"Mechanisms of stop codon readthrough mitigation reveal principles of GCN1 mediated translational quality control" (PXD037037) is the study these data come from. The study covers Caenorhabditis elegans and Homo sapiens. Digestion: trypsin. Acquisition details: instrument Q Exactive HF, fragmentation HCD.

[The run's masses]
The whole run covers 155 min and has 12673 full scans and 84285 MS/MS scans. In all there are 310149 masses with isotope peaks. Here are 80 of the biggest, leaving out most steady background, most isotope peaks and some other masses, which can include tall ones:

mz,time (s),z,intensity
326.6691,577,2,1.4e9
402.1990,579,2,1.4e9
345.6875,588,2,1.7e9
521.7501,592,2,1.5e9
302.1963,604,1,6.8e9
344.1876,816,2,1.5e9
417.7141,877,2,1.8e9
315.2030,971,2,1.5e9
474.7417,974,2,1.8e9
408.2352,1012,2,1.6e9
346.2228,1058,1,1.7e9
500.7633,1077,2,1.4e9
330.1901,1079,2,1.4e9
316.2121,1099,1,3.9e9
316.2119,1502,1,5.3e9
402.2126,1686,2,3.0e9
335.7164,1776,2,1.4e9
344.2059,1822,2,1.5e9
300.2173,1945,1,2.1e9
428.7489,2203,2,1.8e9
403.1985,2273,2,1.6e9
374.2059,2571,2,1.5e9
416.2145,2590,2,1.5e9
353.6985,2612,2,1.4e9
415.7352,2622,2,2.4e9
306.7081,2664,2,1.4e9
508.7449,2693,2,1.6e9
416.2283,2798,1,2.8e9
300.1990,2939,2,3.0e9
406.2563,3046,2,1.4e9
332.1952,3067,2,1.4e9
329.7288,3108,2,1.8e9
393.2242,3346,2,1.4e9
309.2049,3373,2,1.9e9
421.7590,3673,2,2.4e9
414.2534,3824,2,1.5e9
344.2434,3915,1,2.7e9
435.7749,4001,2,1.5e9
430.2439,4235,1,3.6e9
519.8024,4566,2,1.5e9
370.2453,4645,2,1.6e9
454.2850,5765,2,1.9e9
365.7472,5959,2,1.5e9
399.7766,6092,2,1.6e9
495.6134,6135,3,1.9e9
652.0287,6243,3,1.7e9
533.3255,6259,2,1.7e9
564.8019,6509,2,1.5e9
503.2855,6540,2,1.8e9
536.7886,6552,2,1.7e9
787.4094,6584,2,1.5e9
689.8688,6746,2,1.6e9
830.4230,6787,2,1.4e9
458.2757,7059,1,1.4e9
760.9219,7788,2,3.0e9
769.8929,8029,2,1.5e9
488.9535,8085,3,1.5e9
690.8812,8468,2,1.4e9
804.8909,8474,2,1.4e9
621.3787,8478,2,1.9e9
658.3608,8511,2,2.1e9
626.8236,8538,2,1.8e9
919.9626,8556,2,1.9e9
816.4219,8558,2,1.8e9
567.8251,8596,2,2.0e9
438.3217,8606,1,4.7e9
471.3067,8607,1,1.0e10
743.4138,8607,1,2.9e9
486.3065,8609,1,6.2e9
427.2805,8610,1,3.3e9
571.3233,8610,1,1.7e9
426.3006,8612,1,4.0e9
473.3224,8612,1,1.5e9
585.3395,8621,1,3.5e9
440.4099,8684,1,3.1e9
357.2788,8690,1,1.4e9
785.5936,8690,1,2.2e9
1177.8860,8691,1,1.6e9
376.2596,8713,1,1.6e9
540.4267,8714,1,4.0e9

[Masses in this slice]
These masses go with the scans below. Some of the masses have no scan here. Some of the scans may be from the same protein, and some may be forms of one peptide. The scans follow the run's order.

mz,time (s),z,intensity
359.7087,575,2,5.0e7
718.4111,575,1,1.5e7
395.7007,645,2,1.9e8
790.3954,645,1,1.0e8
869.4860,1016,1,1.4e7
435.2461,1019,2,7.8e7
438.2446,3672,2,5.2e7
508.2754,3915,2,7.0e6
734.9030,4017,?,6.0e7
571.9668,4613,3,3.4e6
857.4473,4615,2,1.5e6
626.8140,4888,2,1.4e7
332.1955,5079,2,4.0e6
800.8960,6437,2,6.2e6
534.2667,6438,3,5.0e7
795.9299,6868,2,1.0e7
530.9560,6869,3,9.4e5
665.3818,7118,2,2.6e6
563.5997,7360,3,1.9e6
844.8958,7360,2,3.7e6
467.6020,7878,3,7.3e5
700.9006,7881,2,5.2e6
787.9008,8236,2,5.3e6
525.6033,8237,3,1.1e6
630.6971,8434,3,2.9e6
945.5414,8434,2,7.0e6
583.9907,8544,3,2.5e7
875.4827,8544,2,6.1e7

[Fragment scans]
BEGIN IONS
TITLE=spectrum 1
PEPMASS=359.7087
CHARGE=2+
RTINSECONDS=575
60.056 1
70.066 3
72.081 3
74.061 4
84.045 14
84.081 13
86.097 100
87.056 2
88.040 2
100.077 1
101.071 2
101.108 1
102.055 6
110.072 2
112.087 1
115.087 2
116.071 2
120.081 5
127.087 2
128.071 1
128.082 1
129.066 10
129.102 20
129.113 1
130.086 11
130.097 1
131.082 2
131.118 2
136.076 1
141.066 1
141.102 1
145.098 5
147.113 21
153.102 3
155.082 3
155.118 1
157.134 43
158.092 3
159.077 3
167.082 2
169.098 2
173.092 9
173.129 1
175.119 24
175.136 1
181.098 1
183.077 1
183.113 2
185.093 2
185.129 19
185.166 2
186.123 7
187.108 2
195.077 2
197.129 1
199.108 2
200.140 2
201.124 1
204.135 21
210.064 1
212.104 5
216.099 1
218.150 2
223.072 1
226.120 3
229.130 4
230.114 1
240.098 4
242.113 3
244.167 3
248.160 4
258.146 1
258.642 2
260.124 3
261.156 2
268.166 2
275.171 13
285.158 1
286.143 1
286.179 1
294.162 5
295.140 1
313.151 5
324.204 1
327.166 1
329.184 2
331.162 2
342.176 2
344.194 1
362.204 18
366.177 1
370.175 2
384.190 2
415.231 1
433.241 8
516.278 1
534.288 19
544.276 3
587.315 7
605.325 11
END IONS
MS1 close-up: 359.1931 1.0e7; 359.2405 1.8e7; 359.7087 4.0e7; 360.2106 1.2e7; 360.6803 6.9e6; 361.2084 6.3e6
Candidate sequences: {"LATASAGK": "99%"}
Peak annotations:
- imm(L/I), 86.097
- a(2), 157.134
- y(1), 147.113
- y(2), 204.135
- y(1)-H2O, 129.102
- b(2), 185.129
- y(6), 534.288
- y(4), 362.204
- imm(K-NH3), 84.081
- y(3), 275.171
- y(7), 605.325
- y(1)-NH3, 130.086
- internal AG, 129.066
- y(4)-NH3(2+), 173.092
- y(5), 433.241
- y(7)-H2O, 587.315
- y(2)-H2O, 186.123
- internal ASA-H2O, 212.104
- y(7)-H2O(2+), 294.162
- imm(T), 74.061
- internal TAS, 260.124
- internal TAS-H2O, 242.113
- internal AS, 159.077
- y(2)-NH3, 187.108
- internal AS-CO, 131.082
- y(6)-H2O(2+), 258.642
- internal AG-CO, 101.071
- internal ATAS, 331.162
- b(3)-H2O, 268.166
- internal SAG, 216.099
- y(4)-H2O, 344.194
- y(3)-NH3, 258.146
- y(5)-H2O, 415.231
- y(6)-H2O, 516.278
- imm(K), 101.108
- internal ASA, 230.114
- internal AS-H2O, 141.066
- b(3), 286.179

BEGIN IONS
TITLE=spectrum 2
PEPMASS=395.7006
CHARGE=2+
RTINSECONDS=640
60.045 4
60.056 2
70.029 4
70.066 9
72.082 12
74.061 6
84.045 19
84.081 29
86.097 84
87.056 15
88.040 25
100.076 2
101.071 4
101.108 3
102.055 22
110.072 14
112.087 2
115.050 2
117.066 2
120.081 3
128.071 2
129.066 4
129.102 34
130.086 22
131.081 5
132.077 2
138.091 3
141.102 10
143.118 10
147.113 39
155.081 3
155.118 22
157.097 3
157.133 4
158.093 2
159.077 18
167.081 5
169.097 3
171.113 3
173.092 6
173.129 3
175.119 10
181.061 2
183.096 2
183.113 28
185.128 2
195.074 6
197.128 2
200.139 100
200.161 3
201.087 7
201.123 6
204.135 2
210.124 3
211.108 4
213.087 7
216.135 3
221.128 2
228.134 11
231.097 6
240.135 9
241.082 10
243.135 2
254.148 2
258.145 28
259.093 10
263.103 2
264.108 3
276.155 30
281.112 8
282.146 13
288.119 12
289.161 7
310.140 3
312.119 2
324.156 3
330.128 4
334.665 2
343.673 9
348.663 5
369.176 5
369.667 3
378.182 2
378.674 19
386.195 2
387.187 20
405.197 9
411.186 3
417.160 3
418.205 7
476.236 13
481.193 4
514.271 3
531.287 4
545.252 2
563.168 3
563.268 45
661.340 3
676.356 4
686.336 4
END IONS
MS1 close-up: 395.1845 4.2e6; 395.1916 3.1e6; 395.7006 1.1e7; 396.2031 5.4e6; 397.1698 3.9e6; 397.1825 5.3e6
Candidate sequences: {"NLSAEEK": "99%"}
Peak annotations:
- a(2), 200.139
- imm(L/I), 86.097
- y(5), 563.268
- y(1), 147.113
- y(1)-H2O, 129.102
- y(2), 276.155
- imm(K-NH3), 84.081
- internal LS-H2O, 183.113
- y(2)-H2O, 258.145
- y(1)-NH3, 130.086
- imm(E), 102.055
- precursor-NH3(2+), 387.187
- imm(E-H2O), 84.045
- internal SA, 159.077
- a(1), 87.056
- y(4), 476.236
- internal SAE, 288.119
- b(2), 228.134
- internal EE-H2O, 241.082
- internal EE, 259.093
- y(3), 405.197
- internal AE, 201.087
- internal LS, 201.123
- internal AE-CO, 173.092
- internal EE-CO, 231.097
- internal SA-CO, 131.081
- b(4)-NH3, 369.176
- y(6), 676.356
- b(2)-NH3, 211.108
- imm(S), 60.045
- internal AEE, 330.128
- internal LS-CO, 173.129
- b(2)-H2O, 210.124
- imm(K), 101.108
- internal SAEE, 417.160
- internal AEE-H2O, 312.119
- y(5)-H2O, 545.252

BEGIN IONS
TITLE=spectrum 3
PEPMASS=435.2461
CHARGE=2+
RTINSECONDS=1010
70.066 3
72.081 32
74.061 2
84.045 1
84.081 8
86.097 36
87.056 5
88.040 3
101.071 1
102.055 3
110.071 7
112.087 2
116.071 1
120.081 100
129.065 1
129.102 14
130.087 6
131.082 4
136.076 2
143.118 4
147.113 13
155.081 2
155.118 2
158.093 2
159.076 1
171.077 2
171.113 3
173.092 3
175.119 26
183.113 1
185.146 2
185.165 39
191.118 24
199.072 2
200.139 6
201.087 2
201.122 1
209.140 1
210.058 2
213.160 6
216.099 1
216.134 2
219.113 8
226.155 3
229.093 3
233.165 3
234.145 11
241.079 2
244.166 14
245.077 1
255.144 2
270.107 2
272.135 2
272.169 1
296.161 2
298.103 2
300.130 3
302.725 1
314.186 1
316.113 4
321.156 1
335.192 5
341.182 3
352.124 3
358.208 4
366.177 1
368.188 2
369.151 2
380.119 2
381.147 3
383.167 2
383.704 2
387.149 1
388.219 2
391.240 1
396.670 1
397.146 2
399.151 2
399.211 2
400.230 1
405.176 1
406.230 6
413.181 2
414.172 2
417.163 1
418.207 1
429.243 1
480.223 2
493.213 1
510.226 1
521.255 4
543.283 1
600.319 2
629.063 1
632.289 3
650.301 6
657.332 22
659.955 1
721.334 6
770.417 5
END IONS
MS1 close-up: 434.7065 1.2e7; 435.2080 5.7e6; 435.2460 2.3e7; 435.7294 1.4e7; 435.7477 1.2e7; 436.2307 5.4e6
Candidate sequences: {"VLGGNANPK": "99%"}
Peak annotations:
- a(2), 185.165
- imm(L/I), 86.097
- imm(V), 72.081
- y(7), 657.332
- y(1)-H2O, 129.102
- y(2), 244.166
- y(1), 147.113
- imm(K-NH3), 84.081
- b(2), 213.160
- y(1)-NH3, 130.087
- imm(N), 87.056
- y(8), 770.417
- y(3), 358.208
- y(3)-NH3, 341.182
- y(2)-H2O, 226.155
- internal NAN, 300.130
- internal GGN, 229.093
- imm(P), 70.066
- y(4), 429.243
- y(5), 543.283

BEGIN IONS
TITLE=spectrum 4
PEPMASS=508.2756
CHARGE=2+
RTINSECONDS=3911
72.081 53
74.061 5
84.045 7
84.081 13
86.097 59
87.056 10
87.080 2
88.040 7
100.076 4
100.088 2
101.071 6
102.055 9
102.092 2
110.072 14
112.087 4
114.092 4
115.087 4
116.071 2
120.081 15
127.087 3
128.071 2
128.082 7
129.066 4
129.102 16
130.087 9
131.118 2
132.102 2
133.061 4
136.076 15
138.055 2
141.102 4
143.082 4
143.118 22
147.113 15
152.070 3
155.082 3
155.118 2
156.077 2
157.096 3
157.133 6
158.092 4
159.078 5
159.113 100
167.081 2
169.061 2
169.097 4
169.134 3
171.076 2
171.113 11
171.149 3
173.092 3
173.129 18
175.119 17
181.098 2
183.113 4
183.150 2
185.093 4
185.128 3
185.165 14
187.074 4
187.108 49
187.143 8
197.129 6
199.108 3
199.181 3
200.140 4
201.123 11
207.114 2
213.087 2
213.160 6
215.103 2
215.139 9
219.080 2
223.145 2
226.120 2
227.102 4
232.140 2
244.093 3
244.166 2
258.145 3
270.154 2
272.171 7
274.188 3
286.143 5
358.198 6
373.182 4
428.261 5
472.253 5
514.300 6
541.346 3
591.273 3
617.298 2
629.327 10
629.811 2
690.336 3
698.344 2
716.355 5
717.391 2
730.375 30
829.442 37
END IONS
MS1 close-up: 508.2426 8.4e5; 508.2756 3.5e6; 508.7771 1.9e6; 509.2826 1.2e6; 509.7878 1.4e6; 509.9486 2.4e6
Candidate sequences: {"SVVTDRPEI": "99%"}
Peak annotations:
- a(2), 159.113
- imm(L/I), 86.097
- imm(V), 72.081
- b(2), 187.108
- y(7), 829.442
- y(6), 730.375
- internal VT-CO, 173.129
- internal VT, 201.123
- y(5), 629.327
- imm(E), 102.055
- imm(E-H2O), 84.045
- imm(D), 88.040
- y(3), 358.198
- y(4), 514.300
- imm(T), 74.061
- internal VTDR, 472.253
- internal PE, 227.102
- imm(R-NH3), 112.087
- internal TDR, 373.182
- b(2)-H2O, 169.097
- y(1)-H2O, 114.092
- internal VT-H2O, 183.113
- internal PE-CO, 199.108
- y(1), 132.102

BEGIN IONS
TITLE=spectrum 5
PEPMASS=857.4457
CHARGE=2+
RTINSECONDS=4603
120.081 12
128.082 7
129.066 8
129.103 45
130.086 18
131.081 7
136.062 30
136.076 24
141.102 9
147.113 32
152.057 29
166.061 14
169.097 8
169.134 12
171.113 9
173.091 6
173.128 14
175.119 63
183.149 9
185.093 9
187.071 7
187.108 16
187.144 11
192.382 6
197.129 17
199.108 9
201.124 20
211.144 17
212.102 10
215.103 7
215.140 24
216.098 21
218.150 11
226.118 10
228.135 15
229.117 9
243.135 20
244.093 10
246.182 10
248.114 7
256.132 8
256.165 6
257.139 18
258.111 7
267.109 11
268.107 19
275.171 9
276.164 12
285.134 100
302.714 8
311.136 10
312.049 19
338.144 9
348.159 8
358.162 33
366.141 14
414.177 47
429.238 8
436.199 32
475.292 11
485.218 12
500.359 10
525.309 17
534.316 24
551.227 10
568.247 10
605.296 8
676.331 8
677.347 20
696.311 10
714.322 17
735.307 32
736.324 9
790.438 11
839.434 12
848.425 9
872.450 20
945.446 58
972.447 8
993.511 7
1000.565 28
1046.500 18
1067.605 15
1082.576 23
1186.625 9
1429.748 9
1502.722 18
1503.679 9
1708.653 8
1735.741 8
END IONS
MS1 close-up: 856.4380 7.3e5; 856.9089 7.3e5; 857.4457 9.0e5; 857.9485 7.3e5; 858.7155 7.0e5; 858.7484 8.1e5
Candidate sequences: {"FHEATQPIISDSLQK": "99%"}
Peak annotations:
- b(2), 285.134
- b(3), 414.177
- y(1)-H2O, 129.103
- y(1), 147.113
- y(9), 1000.565
- y(6), 677.347
- y(1)-NH3, 130.086
- a(2), 257.139
- b(6), 714.322
- imm(F), 120.081
- b(4), 485.218
- y(4), 475.292
- y(7), 790.438
- b(5)-H2O, 568.247
- b(6)-H2O, 696.311
- y(2), 275.171
- y(13), 1429.748
- internal HEA, 338.144

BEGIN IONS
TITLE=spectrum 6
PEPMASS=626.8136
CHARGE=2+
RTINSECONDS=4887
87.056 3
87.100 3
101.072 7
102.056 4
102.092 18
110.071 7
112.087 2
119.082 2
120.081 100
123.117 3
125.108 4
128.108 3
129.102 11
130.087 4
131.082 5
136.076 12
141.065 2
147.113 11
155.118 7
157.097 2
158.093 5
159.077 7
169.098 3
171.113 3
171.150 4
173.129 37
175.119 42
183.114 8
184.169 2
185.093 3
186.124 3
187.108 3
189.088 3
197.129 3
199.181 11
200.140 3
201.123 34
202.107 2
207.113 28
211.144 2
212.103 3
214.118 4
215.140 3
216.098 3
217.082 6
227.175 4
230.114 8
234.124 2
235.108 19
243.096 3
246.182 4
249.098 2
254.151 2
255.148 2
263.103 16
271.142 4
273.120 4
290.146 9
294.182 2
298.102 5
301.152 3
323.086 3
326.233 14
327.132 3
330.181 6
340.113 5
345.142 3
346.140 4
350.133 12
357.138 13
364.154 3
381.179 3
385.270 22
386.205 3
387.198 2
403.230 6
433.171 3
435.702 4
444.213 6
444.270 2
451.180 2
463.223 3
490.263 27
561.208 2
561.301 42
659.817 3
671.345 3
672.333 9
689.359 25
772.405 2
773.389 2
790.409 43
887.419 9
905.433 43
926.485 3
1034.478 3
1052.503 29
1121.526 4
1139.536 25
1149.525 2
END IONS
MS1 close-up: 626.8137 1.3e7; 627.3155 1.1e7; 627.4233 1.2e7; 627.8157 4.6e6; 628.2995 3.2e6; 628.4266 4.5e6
Candidate sequences: {"LSFDTQASIDR": "99%"}
Peak annotations:
- imm(F), 120.081
- y(7), 790.409
- y(8), 905.433
- y(5), 561.301
- y(1), 175.119
- a(2), 173.129
- b(2), 201.123
- y(9), 1052.503
- internal SF-CO, 207.113
- y(4), 490.263
- y(6), 689.359
- y(10), 1139.536
- internal SF, 235.108
- internal FD, 263.103
- internal SFD, 350.133
- y(2), 290.146
- y(8)-H2O, 887.419
- y(6)-NH3, 672.333
- b(2)-H2O, 183.114
- internal TQ, 230.114
- internal AS, 159.077
- imm(Q), 101.072
- y(3), 403.230
- b(3)-H2O, 330.181
- y(8)-H2O(2+), 444.213
- internal DT, 217.082
- internal AS-CO, 131.082
- y(1)-NH3, 158.093
- y(2)-NH3, 273.120
- internal FDT-H2O, 346.140
- y(10)-H2O, 1121.526
- internal TQ-H2O, 212.103
- b(4), 463.223
- internal TQA, 301.152
- internal DTQ-H2O, 327.132
- internal DTQ, 345.142
- y(3)-NH3, 386.205
- internal DT-CO, 189.088
- internal FDT, 364.154
- y(6)-H2O, 671.345
- internal SFDT, 451.180
- internal AS-H2O, 141.065
- imm(R-NH3), 112.087
- y(7)-NH3(2+), 387.198

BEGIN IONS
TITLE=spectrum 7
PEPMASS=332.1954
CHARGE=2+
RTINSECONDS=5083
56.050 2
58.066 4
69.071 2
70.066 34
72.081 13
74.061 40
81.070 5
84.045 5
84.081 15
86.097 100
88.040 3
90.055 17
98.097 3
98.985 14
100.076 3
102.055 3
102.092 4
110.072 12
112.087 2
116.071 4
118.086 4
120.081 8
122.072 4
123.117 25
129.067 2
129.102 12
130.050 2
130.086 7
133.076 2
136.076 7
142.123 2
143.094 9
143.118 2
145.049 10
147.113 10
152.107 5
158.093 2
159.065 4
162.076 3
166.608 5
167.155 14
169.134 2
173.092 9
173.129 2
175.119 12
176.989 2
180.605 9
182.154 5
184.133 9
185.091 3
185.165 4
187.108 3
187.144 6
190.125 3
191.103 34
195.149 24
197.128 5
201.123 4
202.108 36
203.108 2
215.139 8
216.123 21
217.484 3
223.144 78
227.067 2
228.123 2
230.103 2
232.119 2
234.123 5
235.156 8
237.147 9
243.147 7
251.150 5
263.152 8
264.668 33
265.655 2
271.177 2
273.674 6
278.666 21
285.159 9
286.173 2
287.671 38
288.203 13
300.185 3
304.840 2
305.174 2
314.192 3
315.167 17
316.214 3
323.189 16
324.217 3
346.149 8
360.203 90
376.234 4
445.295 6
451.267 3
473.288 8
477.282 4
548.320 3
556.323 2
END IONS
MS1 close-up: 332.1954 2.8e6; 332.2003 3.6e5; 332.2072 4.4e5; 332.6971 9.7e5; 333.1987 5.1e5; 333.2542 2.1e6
Candidate sequences: no reliable match

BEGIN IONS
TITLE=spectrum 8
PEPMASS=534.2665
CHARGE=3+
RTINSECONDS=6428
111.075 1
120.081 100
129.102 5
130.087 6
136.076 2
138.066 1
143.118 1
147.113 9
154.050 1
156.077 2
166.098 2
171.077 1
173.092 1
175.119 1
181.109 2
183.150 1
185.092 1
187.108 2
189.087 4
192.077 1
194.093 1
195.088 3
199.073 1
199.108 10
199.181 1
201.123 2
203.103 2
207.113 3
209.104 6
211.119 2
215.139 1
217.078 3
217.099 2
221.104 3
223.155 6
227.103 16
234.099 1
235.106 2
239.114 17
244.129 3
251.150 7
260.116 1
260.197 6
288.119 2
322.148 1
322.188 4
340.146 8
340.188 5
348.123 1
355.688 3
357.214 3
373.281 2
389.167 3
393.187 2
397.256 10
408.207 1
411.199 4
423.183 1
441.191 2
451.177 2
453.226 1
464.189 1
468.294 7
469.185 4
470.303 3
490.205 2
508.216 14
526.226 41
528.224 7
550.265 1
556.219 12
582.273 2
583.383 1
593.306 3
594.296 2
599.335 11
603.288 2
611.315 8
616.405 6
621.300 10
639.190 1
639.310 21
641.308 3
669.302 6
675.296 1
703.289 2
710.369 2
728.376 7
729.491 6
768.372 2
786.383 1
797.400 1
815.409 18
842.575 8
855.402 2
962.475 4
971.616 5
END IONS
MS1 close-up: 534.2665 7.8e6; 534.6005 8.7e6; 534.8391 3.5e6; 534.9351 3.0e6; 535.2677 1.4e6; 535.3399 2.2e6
Candidate sequences: {"HTTADIFSEMAHIK": "99%"}
Peak annotations:
- imm(F), 120.081
- b(5), 526.226
- b(6), 639.310
- y(7), 815.409
- b(2), 239.114
- b(5)-H2O, 508.216
- y(5), 599.335
- y(3), 397.256
- b(6)-H2O, 621.300
- y(1), 147.113
- a(6), 611.315
- internal MAH, 340.146
- y(4), 468.294
- y(6), 728.376
- internal HI, 251.150
- internal AH, 209.104
- y(1)-NH3, 130.087
- y(2), 260.197
- internal HI-CO, 223.155
- y(1)-H2O, 129.102
- internal EMAH, 469.185
- b(4), 411.199
- y(8), 962.475
- internal AHI, 322.188
- internal TTAD, 389.167
- internal FS-CO, 207.113
- y(6)-H2O(2+), 355.688
- b(2)-H2O, 221.104
- y(6)-H2O, 710.369
- internal FS, 235.106
- internal TAD, 288.119
- internal AH-CO, 181.109
- b(4)-H2O, 393.187
- internal TT, 203.103
- b(8)-H2O, 855.402
- internal FS-H2O, 217.099
- b(7)-H2O, 768.372
- a(2), 211.119
- y(7)-H2O, 797.400
- b(7), 786.383
- internal TT-H2O, 185.092
- y(7)(2+), 408.207
- internal TA, 173.092
- b(3)-H2O, 322.148
- internal SEM, 348.123
- internal MAHI, 453.226

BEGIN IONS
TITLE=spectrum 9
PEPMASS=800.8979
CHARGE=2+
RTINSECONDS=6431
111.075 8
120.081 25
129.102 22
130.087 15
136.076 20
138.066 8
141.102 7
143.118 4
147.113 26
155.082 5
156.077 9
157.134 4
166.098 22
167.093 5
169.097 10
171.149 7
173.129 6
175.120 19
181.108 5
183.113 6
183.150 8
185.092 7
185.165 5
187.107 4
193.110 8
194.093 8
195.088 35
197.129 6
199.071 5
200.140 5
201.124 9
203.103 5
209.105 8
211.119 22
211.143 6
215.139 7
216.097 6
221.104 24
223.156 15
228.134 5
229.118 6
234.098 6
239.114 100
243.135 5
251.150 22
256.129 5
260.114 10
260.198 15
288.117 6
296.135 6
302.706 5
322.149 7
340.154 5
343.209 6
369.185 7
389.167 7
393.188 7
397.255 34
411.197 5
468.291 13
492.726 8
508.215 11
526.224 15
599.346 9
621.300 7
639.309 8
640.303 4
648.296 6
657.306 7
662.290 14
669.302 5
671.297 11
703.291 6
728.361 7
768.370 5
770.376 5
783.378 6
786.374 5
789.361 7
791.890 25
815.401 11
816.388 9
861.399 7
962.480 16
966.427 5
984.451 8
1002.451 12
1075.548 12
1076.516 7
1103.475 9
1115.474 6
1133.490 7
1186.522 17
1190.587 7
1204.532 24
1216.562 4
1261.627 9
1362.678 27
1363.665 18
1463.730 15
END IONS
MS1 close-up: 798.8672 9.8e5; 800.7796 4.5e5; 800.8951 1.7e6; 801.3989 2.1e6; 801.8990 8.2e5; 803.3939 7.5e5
The same neutral mass as scan 8, at another charge and at about the same time. Shared peaks include scan 8's b(6), b(7), y(1), y(2), y(3), y(4), y(7) and y(8).
Candidate sequences: {"HTTADIFSEMAHIK": "99%"}
Peak annotations:
- b(2), 239.114
- y(3), 397.255
- y(12), 1362.678
- y(1), 147.113
- imm(F), 120.081
- precursor-H2O(2+), 791.890
- b(11), 1204.532
- b(2)-H2O, 221.104
- a(2), 211.119
- y(1)-H2O, 129.102
- internal HI, 251.150
- b(11)-H2O, 1186.522
- y(8), 962.480
- y(13), 1463.730
- internal HI-CO, 223.156
- b(5), 526.224
- y(2), 260.198
- y(1)-NH3, 130.087
- b(12)-H2O(2+), 662.290
- y(4), 468.291
- y(9), 1075.548
- b(9), 1002.451
- b(12)(2+), 671.297
- y(7), 815.401
- b(5)-H2O, 508.215
- internal DI-CO, 201.124
- y(11), 1261.627
- b(9)-H2O, 984.451
- b(9)-H2O(2+), 492.726
- b(6), 639.309
- b(10), 1133.490
- y(10), 1190.587
- internal TT-H2O, 185.092
- b(4)-H2O, 393.188
- internal TTAD, 389.167
- b(3)-H2O, 322.149
- b(6)-H2O, 621.300
- internal DI, 229.118
- b(10)-H2O, 1115.474
- internal TAD, 288.117
- b(7), 786.374
- b(4), 411.197
- internal TT, 203.103
- b(7)-H2O, 768.370

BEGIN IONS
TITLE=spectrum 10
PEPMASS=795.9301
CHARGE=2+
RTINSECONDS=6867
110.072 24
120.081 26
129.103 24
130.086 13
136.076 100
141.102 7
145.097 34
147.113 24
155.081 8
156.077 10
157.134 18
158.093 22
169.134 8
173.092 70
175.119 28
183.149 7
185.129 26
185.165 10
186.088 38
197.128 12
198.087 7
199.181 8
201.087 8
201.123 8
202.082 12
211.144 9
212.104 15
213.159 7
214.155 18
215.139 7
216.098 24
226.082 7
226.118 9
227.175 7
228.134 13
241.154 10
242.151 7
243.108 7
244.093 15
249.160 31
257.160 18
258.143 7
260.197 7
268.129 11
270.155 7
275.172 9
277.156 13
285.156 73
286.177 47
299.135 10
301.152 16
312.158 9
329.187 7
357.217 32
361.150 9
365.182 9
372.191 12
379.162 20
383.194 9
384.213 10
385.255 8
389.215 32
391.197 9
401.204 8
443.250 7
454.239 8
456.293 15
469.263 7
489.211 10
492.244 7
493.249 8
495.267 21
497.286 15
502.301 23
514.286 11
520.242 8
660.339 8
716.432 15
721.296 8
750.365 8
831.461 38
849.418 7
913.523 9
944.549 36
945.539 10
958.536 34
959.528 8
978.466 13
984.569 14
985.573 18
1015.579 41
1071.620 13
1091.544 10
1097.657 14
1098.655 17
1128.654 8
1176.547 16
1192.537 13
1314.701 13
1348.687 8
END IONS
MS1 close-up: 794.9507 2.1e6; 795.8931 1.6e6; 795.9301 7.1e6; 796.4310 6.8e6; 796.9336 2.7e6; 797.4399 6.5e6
Candidate sequences: {"YINEISTNLSAPLR": "99%"}
Peak annotations:
- imm(Y), 136.076
- y(9), 958.536
- a(2), 249.160
- y(1), 175.119
- y(1)-NH3, 158.093
- y(4), 456.293
- y(10), 1071.620
- y(12), 1314.701
- b(2), 277.156
- b(3), 391.197
- y(3), 385.255
- b(4), 520.242
- a(4), 492.244

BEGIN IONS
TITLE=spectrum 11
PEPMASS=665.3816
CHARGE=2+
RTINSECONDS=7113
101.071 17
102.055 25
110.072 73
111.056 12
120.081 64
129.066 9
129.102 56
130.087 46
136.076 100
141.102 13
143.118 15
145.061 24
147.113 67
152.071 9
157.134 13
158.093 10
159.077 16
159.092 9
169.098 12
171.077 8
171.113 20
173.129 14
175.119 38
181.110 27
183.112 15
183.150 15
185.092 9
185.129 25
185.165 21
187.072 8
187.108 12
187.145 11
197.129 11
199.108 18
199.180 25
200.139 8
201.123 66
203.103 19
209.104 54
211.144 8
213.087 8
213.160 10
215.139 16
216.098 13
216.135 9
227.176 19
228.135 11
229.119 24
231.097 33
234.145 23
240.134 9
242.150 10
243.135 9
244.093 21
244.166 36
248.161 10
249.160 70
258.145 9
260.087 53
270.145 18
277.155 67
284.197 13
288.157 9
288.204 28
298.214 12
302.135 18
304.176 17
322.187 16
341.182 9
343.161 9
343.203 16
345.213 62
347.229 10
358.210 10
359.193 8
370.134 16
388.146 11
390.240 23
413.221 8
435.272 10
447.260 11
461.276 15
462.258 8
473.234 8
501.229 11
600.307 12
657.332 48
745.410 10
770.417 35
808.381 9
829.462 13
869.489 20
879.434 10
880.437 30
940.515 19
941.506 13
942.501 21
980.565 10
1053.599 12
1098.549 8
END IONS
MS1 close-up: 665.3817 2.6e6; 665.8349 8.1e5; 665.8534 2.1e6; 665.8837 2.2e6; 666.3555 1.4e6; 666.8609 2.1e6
Against scan 3, this peptide measures about 460.27 Da heavier. Recurring here: that scan's y(1), y(2), y(3), y(7) and y(8).
Candidate sequences: {"YLLAVLGGNANPK": "99%"}
Peak annotations:
- imm(Y), 136.076
- a(2), 249.160
- y(1), 147.113
- b(2), 277.155
- y(1)-H2O, 129.102
- y(7), 657.332
- y(1)-NH3, 130.087
- y(2), 244.166
- y(8), 770.417
- b(3), 390.240
- y(9), 869.489
- y(10), 940.515
- b(4), 461.276
- internal LAV, 284.197
- internal LLA, 298.214
- y(6), 600.307
- y(11), 1053.599
- internal LGG, 228.135
- y(3), 358.210
- y(3)-NH3, 341.182

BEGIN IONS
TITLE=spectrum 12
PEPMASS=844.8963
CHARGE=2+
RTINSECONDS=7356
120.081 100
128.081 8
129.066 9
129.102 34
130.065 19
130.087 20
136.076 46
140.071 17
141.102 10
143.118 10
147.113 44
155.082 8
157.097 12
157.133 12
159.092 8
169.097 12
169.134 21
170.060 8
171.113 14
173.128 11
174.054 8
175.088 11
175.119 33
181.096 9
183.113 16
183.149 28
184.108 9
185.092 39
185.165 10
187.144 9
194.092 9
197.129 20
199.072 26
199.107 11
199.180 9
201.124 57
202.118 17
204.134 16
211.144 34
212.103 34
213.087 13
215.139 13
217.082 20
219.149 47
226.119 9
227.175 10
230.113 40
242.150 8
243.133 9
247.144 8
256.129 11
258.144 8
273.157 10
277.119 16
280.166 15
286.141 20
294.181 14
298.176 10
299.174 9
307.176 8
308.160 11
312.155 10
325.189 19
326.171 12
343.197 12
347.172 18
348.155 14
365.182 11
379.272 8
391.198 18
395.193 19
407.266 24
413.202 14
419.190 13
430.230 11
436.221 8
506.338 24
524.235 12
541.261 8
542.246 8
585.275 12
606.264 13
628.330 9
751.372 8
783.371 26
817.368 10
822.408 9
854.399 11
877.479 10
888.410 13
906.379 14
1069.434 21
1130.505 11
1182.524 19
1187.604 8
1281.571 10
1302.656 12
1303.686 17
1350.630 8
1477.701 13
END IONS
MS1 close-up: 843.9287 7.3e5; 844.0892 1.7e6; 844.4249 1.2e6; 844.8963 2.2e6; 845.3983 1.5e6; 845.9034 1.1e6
Candidate sequences: {"QTLSEFEAPTGYW[+31.9898]K": "90%"}
Peak annotations:
- imm(F), 120.081
- imm(Y), 136.076
- y(1), 147.113
- b(2), 230.113
- y(1)-H2O, 129.102
- b(2)-H2O, 212.103
- y(6), 783.371
- y(1)-NH3, 130.087
- b(3)-H2O, 325.189
- y(2)-H2O, 347.172
- a(2), 202.118
- y(2)-NH3, 348.155
- b(4)-NH3, 413.202
- y(7)-NH3(2+), 419.190
- b(2)-NH3, 213.087
- b(8)-H2O, 888.410
- y(4), 585.275
- b(3)-NH3, 326.171
- b(3), 343.197
- y(7), 854.399
- internal PTG, 256.129
- y(2), 365.182
- y(9), 1130.505
- b(4), 430.230
- b(7)-H2O, 817.368
- imm(W), 159.092
- b(5)-NH3, 542.246
- b(5)-H2O, 541.261

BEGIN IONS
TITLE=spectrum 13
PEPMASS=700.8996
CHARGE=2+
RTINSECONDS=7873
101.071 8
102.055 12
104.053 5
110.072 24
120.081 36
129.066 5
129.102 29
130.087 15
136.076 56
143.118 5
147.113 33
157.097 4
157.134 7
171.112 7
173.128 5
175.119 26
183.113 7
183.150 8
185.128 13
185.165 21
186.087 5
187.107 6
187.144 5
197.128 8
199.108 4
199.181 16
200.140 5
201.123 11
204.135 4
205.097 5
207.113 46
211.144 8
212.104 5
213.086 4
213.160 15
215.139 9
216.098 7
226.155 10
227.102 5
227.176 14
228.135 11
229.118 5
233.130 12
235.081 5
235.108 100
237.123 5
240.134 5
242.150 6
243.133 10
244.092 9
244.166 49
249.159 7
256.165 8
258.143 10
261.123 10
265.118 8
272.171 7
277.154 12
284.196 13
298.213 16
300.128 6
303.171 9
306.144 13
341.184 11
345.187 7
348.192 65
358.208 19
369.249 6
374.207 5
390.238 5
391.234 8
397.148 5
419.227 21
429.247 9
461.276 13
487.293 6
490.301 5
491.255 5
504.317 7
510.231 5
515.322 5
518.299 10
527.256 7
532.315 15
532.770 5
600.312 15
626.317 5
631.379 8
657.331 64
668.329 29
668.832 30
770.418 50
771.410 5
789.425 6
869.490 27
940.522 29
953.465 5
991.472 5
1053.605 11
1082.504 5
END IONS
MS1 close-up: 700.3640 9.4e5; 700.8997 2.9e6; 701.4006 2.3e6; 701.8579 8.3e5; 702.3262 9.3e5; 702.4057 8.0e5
Against scan 11, the neutral mass is about 71.04 Da heavier. The peaks in common include scan 11's y(2), y(3), y(6), y(7), y(8), y(9), y(10) and y(11). Shifted by that mass: that scan's b(2) to 348.192 (b(3) here), b(3) to 461.276 (b(4) here), b(4) to 532.315 (b(5) here).
Candidate sequences: {"AYLLAVLGGNANPK": "99%"}
Peak annotations:
- b(2), 235.108
- b(3), 348.192
- y(7), 657.331
- imm(Y), 136.076
- y(8), 770.418
- y(2), 244.166
- a(2), 207.113
- y(1), 147.113
- y(10), 940.522
- y(1)-H2O, 129.102
- y(9), 869.490
- internal VL-CO, 185.165
- y(3), 358.208
- internal LLA, 298.213
- internal LL-CO, 199.181
- y(1)-NH3, 130.087
- y(6), 600.312
- b(5), 532.315
- internal VL, 213.160
- internal LL, 227.176
- b(4), 461.276
- internal LA, 185.128
- internal LAV, 284.196
- internal YL, 277.154
- y(3)-NH3, 341.184
- y(11), 1053.605
- internal LGG, 228.135
- y(2)-H2O, 226.155
- y(4), 429.247
- b(6), 631.379
- internal AV, 171.112
- internal LA-CO, 157.134
- a(5), 504.317
- internal YL-CO, 249.159
- internal NAN, 300.128
- internal AV-CO, 143.118
- internal YLL, 390.238
- internal NP, 212.104
- internal NA, 186.087

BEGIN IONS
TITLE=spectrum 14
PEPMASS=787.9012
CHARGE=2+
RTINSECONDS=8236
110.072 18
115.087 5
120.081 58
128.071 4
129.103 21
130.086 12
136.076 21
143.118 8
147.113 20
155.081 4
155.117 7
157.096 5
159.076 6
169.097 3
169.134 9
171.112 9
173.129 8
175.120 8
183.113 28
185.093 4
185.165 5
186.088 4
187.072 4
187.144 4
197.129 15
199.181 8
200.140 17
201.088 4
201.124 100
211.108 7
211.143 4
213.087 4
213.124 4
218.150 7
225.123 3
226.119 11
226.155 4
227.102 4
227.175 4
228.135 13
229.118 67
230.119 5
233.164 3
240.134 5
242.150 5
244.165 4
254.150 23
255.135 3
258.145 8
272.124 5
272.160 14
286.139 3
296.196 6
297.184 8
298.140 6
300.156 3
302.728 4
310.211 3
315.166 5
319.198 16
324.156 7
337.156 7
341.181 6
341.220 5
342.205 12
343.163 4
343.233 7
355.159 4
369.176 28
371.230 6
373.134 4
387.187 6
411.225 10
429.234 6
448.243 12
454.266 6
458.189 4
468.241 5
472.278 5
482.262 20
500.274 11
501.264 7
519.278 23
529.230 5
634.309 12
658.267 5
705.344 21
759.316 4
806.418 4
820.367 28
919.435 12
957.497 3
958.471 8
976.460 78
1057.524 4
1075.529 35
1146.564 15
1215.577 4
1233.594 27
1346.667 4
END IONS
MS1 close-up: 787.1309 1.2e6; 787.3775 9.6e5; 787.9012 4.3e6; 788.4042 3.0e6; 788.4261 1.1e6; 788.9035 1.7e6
Candidate sequences: {"N[+0.9840]ILSAVGVDADAETAK": "98%"}
Peak annotations:
- a(2), 201.124
- y(10), 976.460
- b(2), 229.118
- y(11), 1075.529
- y(8), 820.367
- y(13), 1233.594
- y(5), 519.278
- internal LSA-H2O, 254.150
- y(1)-H2O, 129.103
- y(7), 705.344
- y(1), 147.113
- b(5)-H2O, 482.262
- y(2)-H2O, 200.140
- y(3), 319.198
- y(12), 1146.564
- internal LSA, 272.160
- internal AVG, 228.135
- y(6), 634.309
- b(3), 342.205
- y(1)-NH3, 130.086
- y(9), 919.435
- y(4), 448.243
- b(5), 500.274
- b(4)-H2O, 411.225
- internal AV, 171.112
- internal AV-CO, 143.118
- internal SAV, 258.145
- internal IL-CO, 199.181
- y(5)-H2O, 501.264
- y(2), 218.150
- b(2)-H2O, 211.108
- internal SA, 159.076
- b(4), 429.234
- internal LSAV, 371.230
- internal SAVG, 315.166
- internal SAV-H2O, 240.134
- a(5), 472.278
- internal GVD, 272.124
- internal VG, 157.096
- internal IL, 227.175
- internal DADA, 373.134
- y(13)-H2O, 1215.577
- y(14), 1346.667
- internal AE, 201.088
- internal DA, 187.072
- internal GVDA, 343.163
- y(11)-H2O, 1057.524
- internal VDA, 286.139

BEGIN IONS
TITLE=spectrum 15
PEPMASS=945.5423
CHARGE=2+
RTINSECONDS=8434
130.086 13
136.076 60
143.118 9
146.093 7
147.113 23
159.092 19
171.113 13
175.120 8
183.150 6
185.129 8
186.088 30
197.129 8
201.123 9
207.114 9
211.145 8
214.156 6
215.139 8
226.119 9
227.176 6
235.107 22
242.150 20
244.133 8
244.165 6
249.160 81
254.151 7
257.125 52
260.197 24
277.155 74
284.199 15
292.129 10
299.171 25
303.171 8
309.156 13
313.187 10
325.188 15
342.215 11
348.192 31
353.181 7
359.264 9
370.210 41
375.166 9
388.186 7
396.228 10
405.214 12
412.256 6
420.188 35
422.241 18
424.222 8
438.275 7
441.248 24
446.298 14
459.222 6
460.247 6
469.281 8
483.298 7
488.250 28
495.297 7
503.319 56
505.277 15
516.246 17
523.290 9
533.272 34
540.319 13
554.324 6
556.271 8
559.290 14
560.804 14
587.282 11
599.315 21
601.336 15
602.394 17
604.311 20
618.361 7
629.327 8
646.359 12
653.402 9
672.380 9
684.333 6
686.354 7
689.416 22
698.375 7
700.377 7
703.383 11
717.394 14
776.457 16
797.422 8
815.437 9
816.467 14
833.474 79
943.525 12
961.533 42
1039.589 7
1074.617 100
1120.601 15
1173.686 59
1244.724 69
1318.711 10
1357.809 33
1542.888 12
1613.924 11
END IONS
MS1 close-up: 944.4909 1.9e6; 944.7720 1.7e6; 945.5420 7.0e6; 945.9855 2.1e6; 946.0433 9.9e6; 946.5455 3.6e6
Candidate sequences: {"IYAGQLAVLQGSSVGSVIK": "99%"}
Peak annotations:
- y(11), 1074.617
- a(2), 249.160
- y(9), 833.474
- b(2), 277.155
- y(13), 1244.724
- imm(Y), 136.076
- y(12), 1173.686
- y(5), 503.319
- internal AGQ, 257.125
- y(10), 961.533
- internal AGQL, 370.210
- internal YAGQ, 420.188
- b(5), 533.272
- y(14), 1357.809
- b(3), 348.192
- internal GQ, 186.088
- internal GQL, 299.171
- y(2), 260.197
- y(1), 147.113
- internal YA, 235.107
- y(7), 689.416
- internal QL, 242.150
- b(5)-NH3, 516.246
- y(6), 602.394
- y(8), 776.457
- internal LAV, 284.199
- a(5), 505.277
- y(4), 446.298
- b(7), 717.394
- b(8), 816.467
- internal AV, 171.113
- y(1)-NH3, 130.086
- b(4), 405.214
- b(6), 646.359
- y(10)-H2O, 943.525
- y(16), 1542.888
- y(17), 1613.924
- internal YAG, 292.129
- internal QLA, 313.187
- y(3), 359.264
- internal YA-CO, 207.114
- internal AV-CO, 143.118
- internal LA, 185.129
- b(6)-NH3, 629.327
- b(10)-H2O, 1039.589
- a(6), 618.361
- internal QL-CO, 214.156
- internal QLAV, 412.256

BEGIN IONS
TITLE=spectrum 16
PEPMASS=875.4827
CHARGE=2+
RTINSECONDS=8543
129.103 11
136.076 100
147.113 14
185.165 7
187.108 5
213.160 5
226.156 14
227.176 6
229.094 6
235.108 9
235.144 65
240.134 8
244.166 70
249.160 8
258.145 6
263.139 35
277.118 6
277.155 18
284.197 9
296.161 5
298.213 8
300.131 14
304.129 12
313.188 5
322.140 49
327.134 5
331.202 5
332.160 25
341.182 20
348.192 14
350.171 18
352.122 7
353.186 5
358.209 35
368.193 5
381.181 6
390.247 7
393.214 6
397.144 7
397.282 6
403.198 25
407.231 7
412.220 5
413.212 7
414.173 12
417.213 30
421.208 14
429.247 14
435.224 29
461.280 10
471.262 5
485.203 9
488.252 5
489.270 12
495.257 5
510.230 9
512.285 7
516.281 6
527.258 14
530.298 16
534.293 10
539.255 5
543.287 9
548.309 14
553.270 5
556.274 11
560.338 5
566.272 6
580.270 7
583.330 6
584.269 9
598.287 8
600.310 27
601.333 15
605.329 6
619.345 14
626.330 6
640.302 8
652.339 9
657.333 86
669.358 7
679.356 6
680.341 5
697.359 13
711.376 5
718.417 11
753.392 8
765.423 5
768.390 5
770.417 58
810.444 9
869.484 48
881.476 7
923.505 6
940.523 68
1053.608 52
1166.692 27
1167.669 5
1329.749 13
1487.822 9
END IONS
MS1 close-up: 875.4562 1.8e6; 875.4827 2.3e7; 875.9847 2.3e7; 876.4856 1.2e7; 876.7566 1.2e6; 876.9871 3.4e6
Against scan 13, the neutral mass is about 349.17 Da heavier. Shared peaks include that scan's y(3), y(4), y(6), y(7), y(8), y(9), y(10) and y(11). Shifted by that mass: scan 13's b(2) to 584.269 (b(5) here), b(3) to 697.359 (b(6) here), b(4) to 810.444 (b(7) here), b(5) to 881.476 (b(8) here).
Candidate sequences: {"YVSAYLLAVLGGNANPK": "99%"}
Peak annotations:
- imm(Y), 136.076
- y(7), 657.333
- y(2), 244.166
- y(10), 940.523
- a(2), 235.144
- y(8), 770.417
- y(11), 1053.608
- internal SAY, 322.140
- y(9), 869.484
- y(3), 358.209
- b(2), 263.139
- internal SAYL, 435.224
- y(12), 1166.692
- y(6), 600.310
- b(4)-H2O, 403.198
- b(3)-H2O, 332.160
- y(3)-NH3, 341.182
- b(3), 350.171
- internal YL, 277.155
- y(2)-H2O, 226.156
- b(4), 421.208
- y(1), 147.113
- internal AYL, 348.192
- y(4), 429.247
- internal NAN, 300.131
- b(6), 697.359
- y(13), 1329.749
- internal SAY-H2O, 304.129
- y(1)-H2O, 129.103
- a(5), 556.274
- internal AYLL, 461.280
- b(5), 584.269
- y(5), 543.287
- b(7), 810.444
- internal AY, 235.108
- y(15), 1487.822
- internal LAV, 284.197
- internal VSA-H2O, 240.134
- y(7)-NH3, 640.302
- y(8)-NH3, 753.392
- internal LLA, 298.213
- internal YL-CO, 249.160
- b(8), 881.476
- internal VL-CO, 185.165
- a(6), 669.358
- internal GGN, 229.094
- y(10)-NH3, 923.505
- a(4), 393.214
- internal VSA, 258.145
- internal LLAV, 397.282
- internal LL, 227.176
- y(4)-NH3, 412.220
- internal VS, 187.108
- internal VL, 213.160

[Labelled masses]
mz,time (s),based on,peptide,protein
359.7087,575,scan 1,LATASAGK,rrsr-1
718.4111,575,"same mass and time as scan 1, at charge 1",LATASAGK,rrsr-1
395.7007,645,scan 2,NLSAEEK,cox-4
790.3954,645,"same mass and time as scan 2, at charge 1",NLSAEEK,cox-4
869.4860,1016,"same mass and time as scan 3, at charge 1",VLGGNANPK,rplp-2.2
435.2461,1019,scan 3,VLGGNANPK,rplp-2.2
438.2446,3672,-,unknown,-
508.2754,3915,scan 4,SVVTDRPEI,ptr-23
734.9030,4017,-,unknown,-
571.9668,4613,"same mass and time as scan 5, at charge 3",FHEATQPIISDSLQK,ptr-23
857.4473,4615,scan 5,FHEATQPIISDSLQK,ptr-23
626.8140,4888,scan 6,LSFDTQASIDR,tald-1
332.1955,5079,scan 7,unknown,-
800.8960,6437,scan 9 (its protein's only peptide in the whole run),HTTADIFSEMAHIK,col-139 (rests on one peptide)
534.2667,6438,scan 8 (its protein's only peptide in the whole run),HTTADIFSEMAHIK,col-139 (rests on one peptide)
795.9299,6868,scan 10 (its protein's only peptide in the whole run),YINEISTNLSAPLR,dpf-7 (rests on one peptide)
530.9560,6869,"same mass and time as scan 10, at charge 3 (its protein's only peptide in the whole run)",YINEISTNLSAPLR,dpf-7 (rests on one peptide)
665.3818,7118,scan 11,YLLAVLGGNANPK,rplp-2.2
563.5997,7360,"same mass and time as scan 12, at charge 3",QTLSEFEAPTGYW[+31.9898]K,cox-4
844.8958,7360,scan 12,QTLSEFEAPTGYW[+31.9898]K,cox-4
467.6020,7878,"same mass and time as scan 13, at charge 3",AYLLAVLGGNANPK,rplp-2.2
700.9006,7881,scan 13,AYLLAVLGGNANPK,rplp-2.2
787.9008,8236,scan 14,N[+0.9840]ILSAVGVDADAETAK,rplp-2.2
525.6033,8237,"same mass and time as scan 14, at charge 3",N[+0.9840]ILSAVGVDADAETAK,rplp-2.2
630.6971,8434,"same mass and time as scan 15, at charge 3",IYAGQLAVLQGSSVGSVIK,clk-1
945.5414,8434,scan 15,IYAGQLAVLQGSSVGSVIK,clk-1
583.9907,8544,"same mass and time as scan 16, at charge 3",YVSAYLLAVLGGNANPK,rplp-2.2
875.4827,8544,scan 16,YVSAYLLAVLGGNANPK,rplp-2.2

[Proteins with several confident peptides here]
- Scans 2 and 12: 2 peptides of Cytochrome c oxidase subunit 4 (cox-4, Q9U329). These scans cover residues 79-85 and 95-108 of its 175 residues.
- Scans 3, 11, 13, 14 and 16: 5 peptides of Large ribosomal subunit protein P2 (rplp-2.2, Q9U1X9). These scans cover residues 3-19 and 25-40 of its 110 residues.
- Scans 4 and 5: 2 peptides of SSD domain-containing protein (ptr-23, G5EE13). These scans cover residues 523-537 and 975-983 of its 983 residues.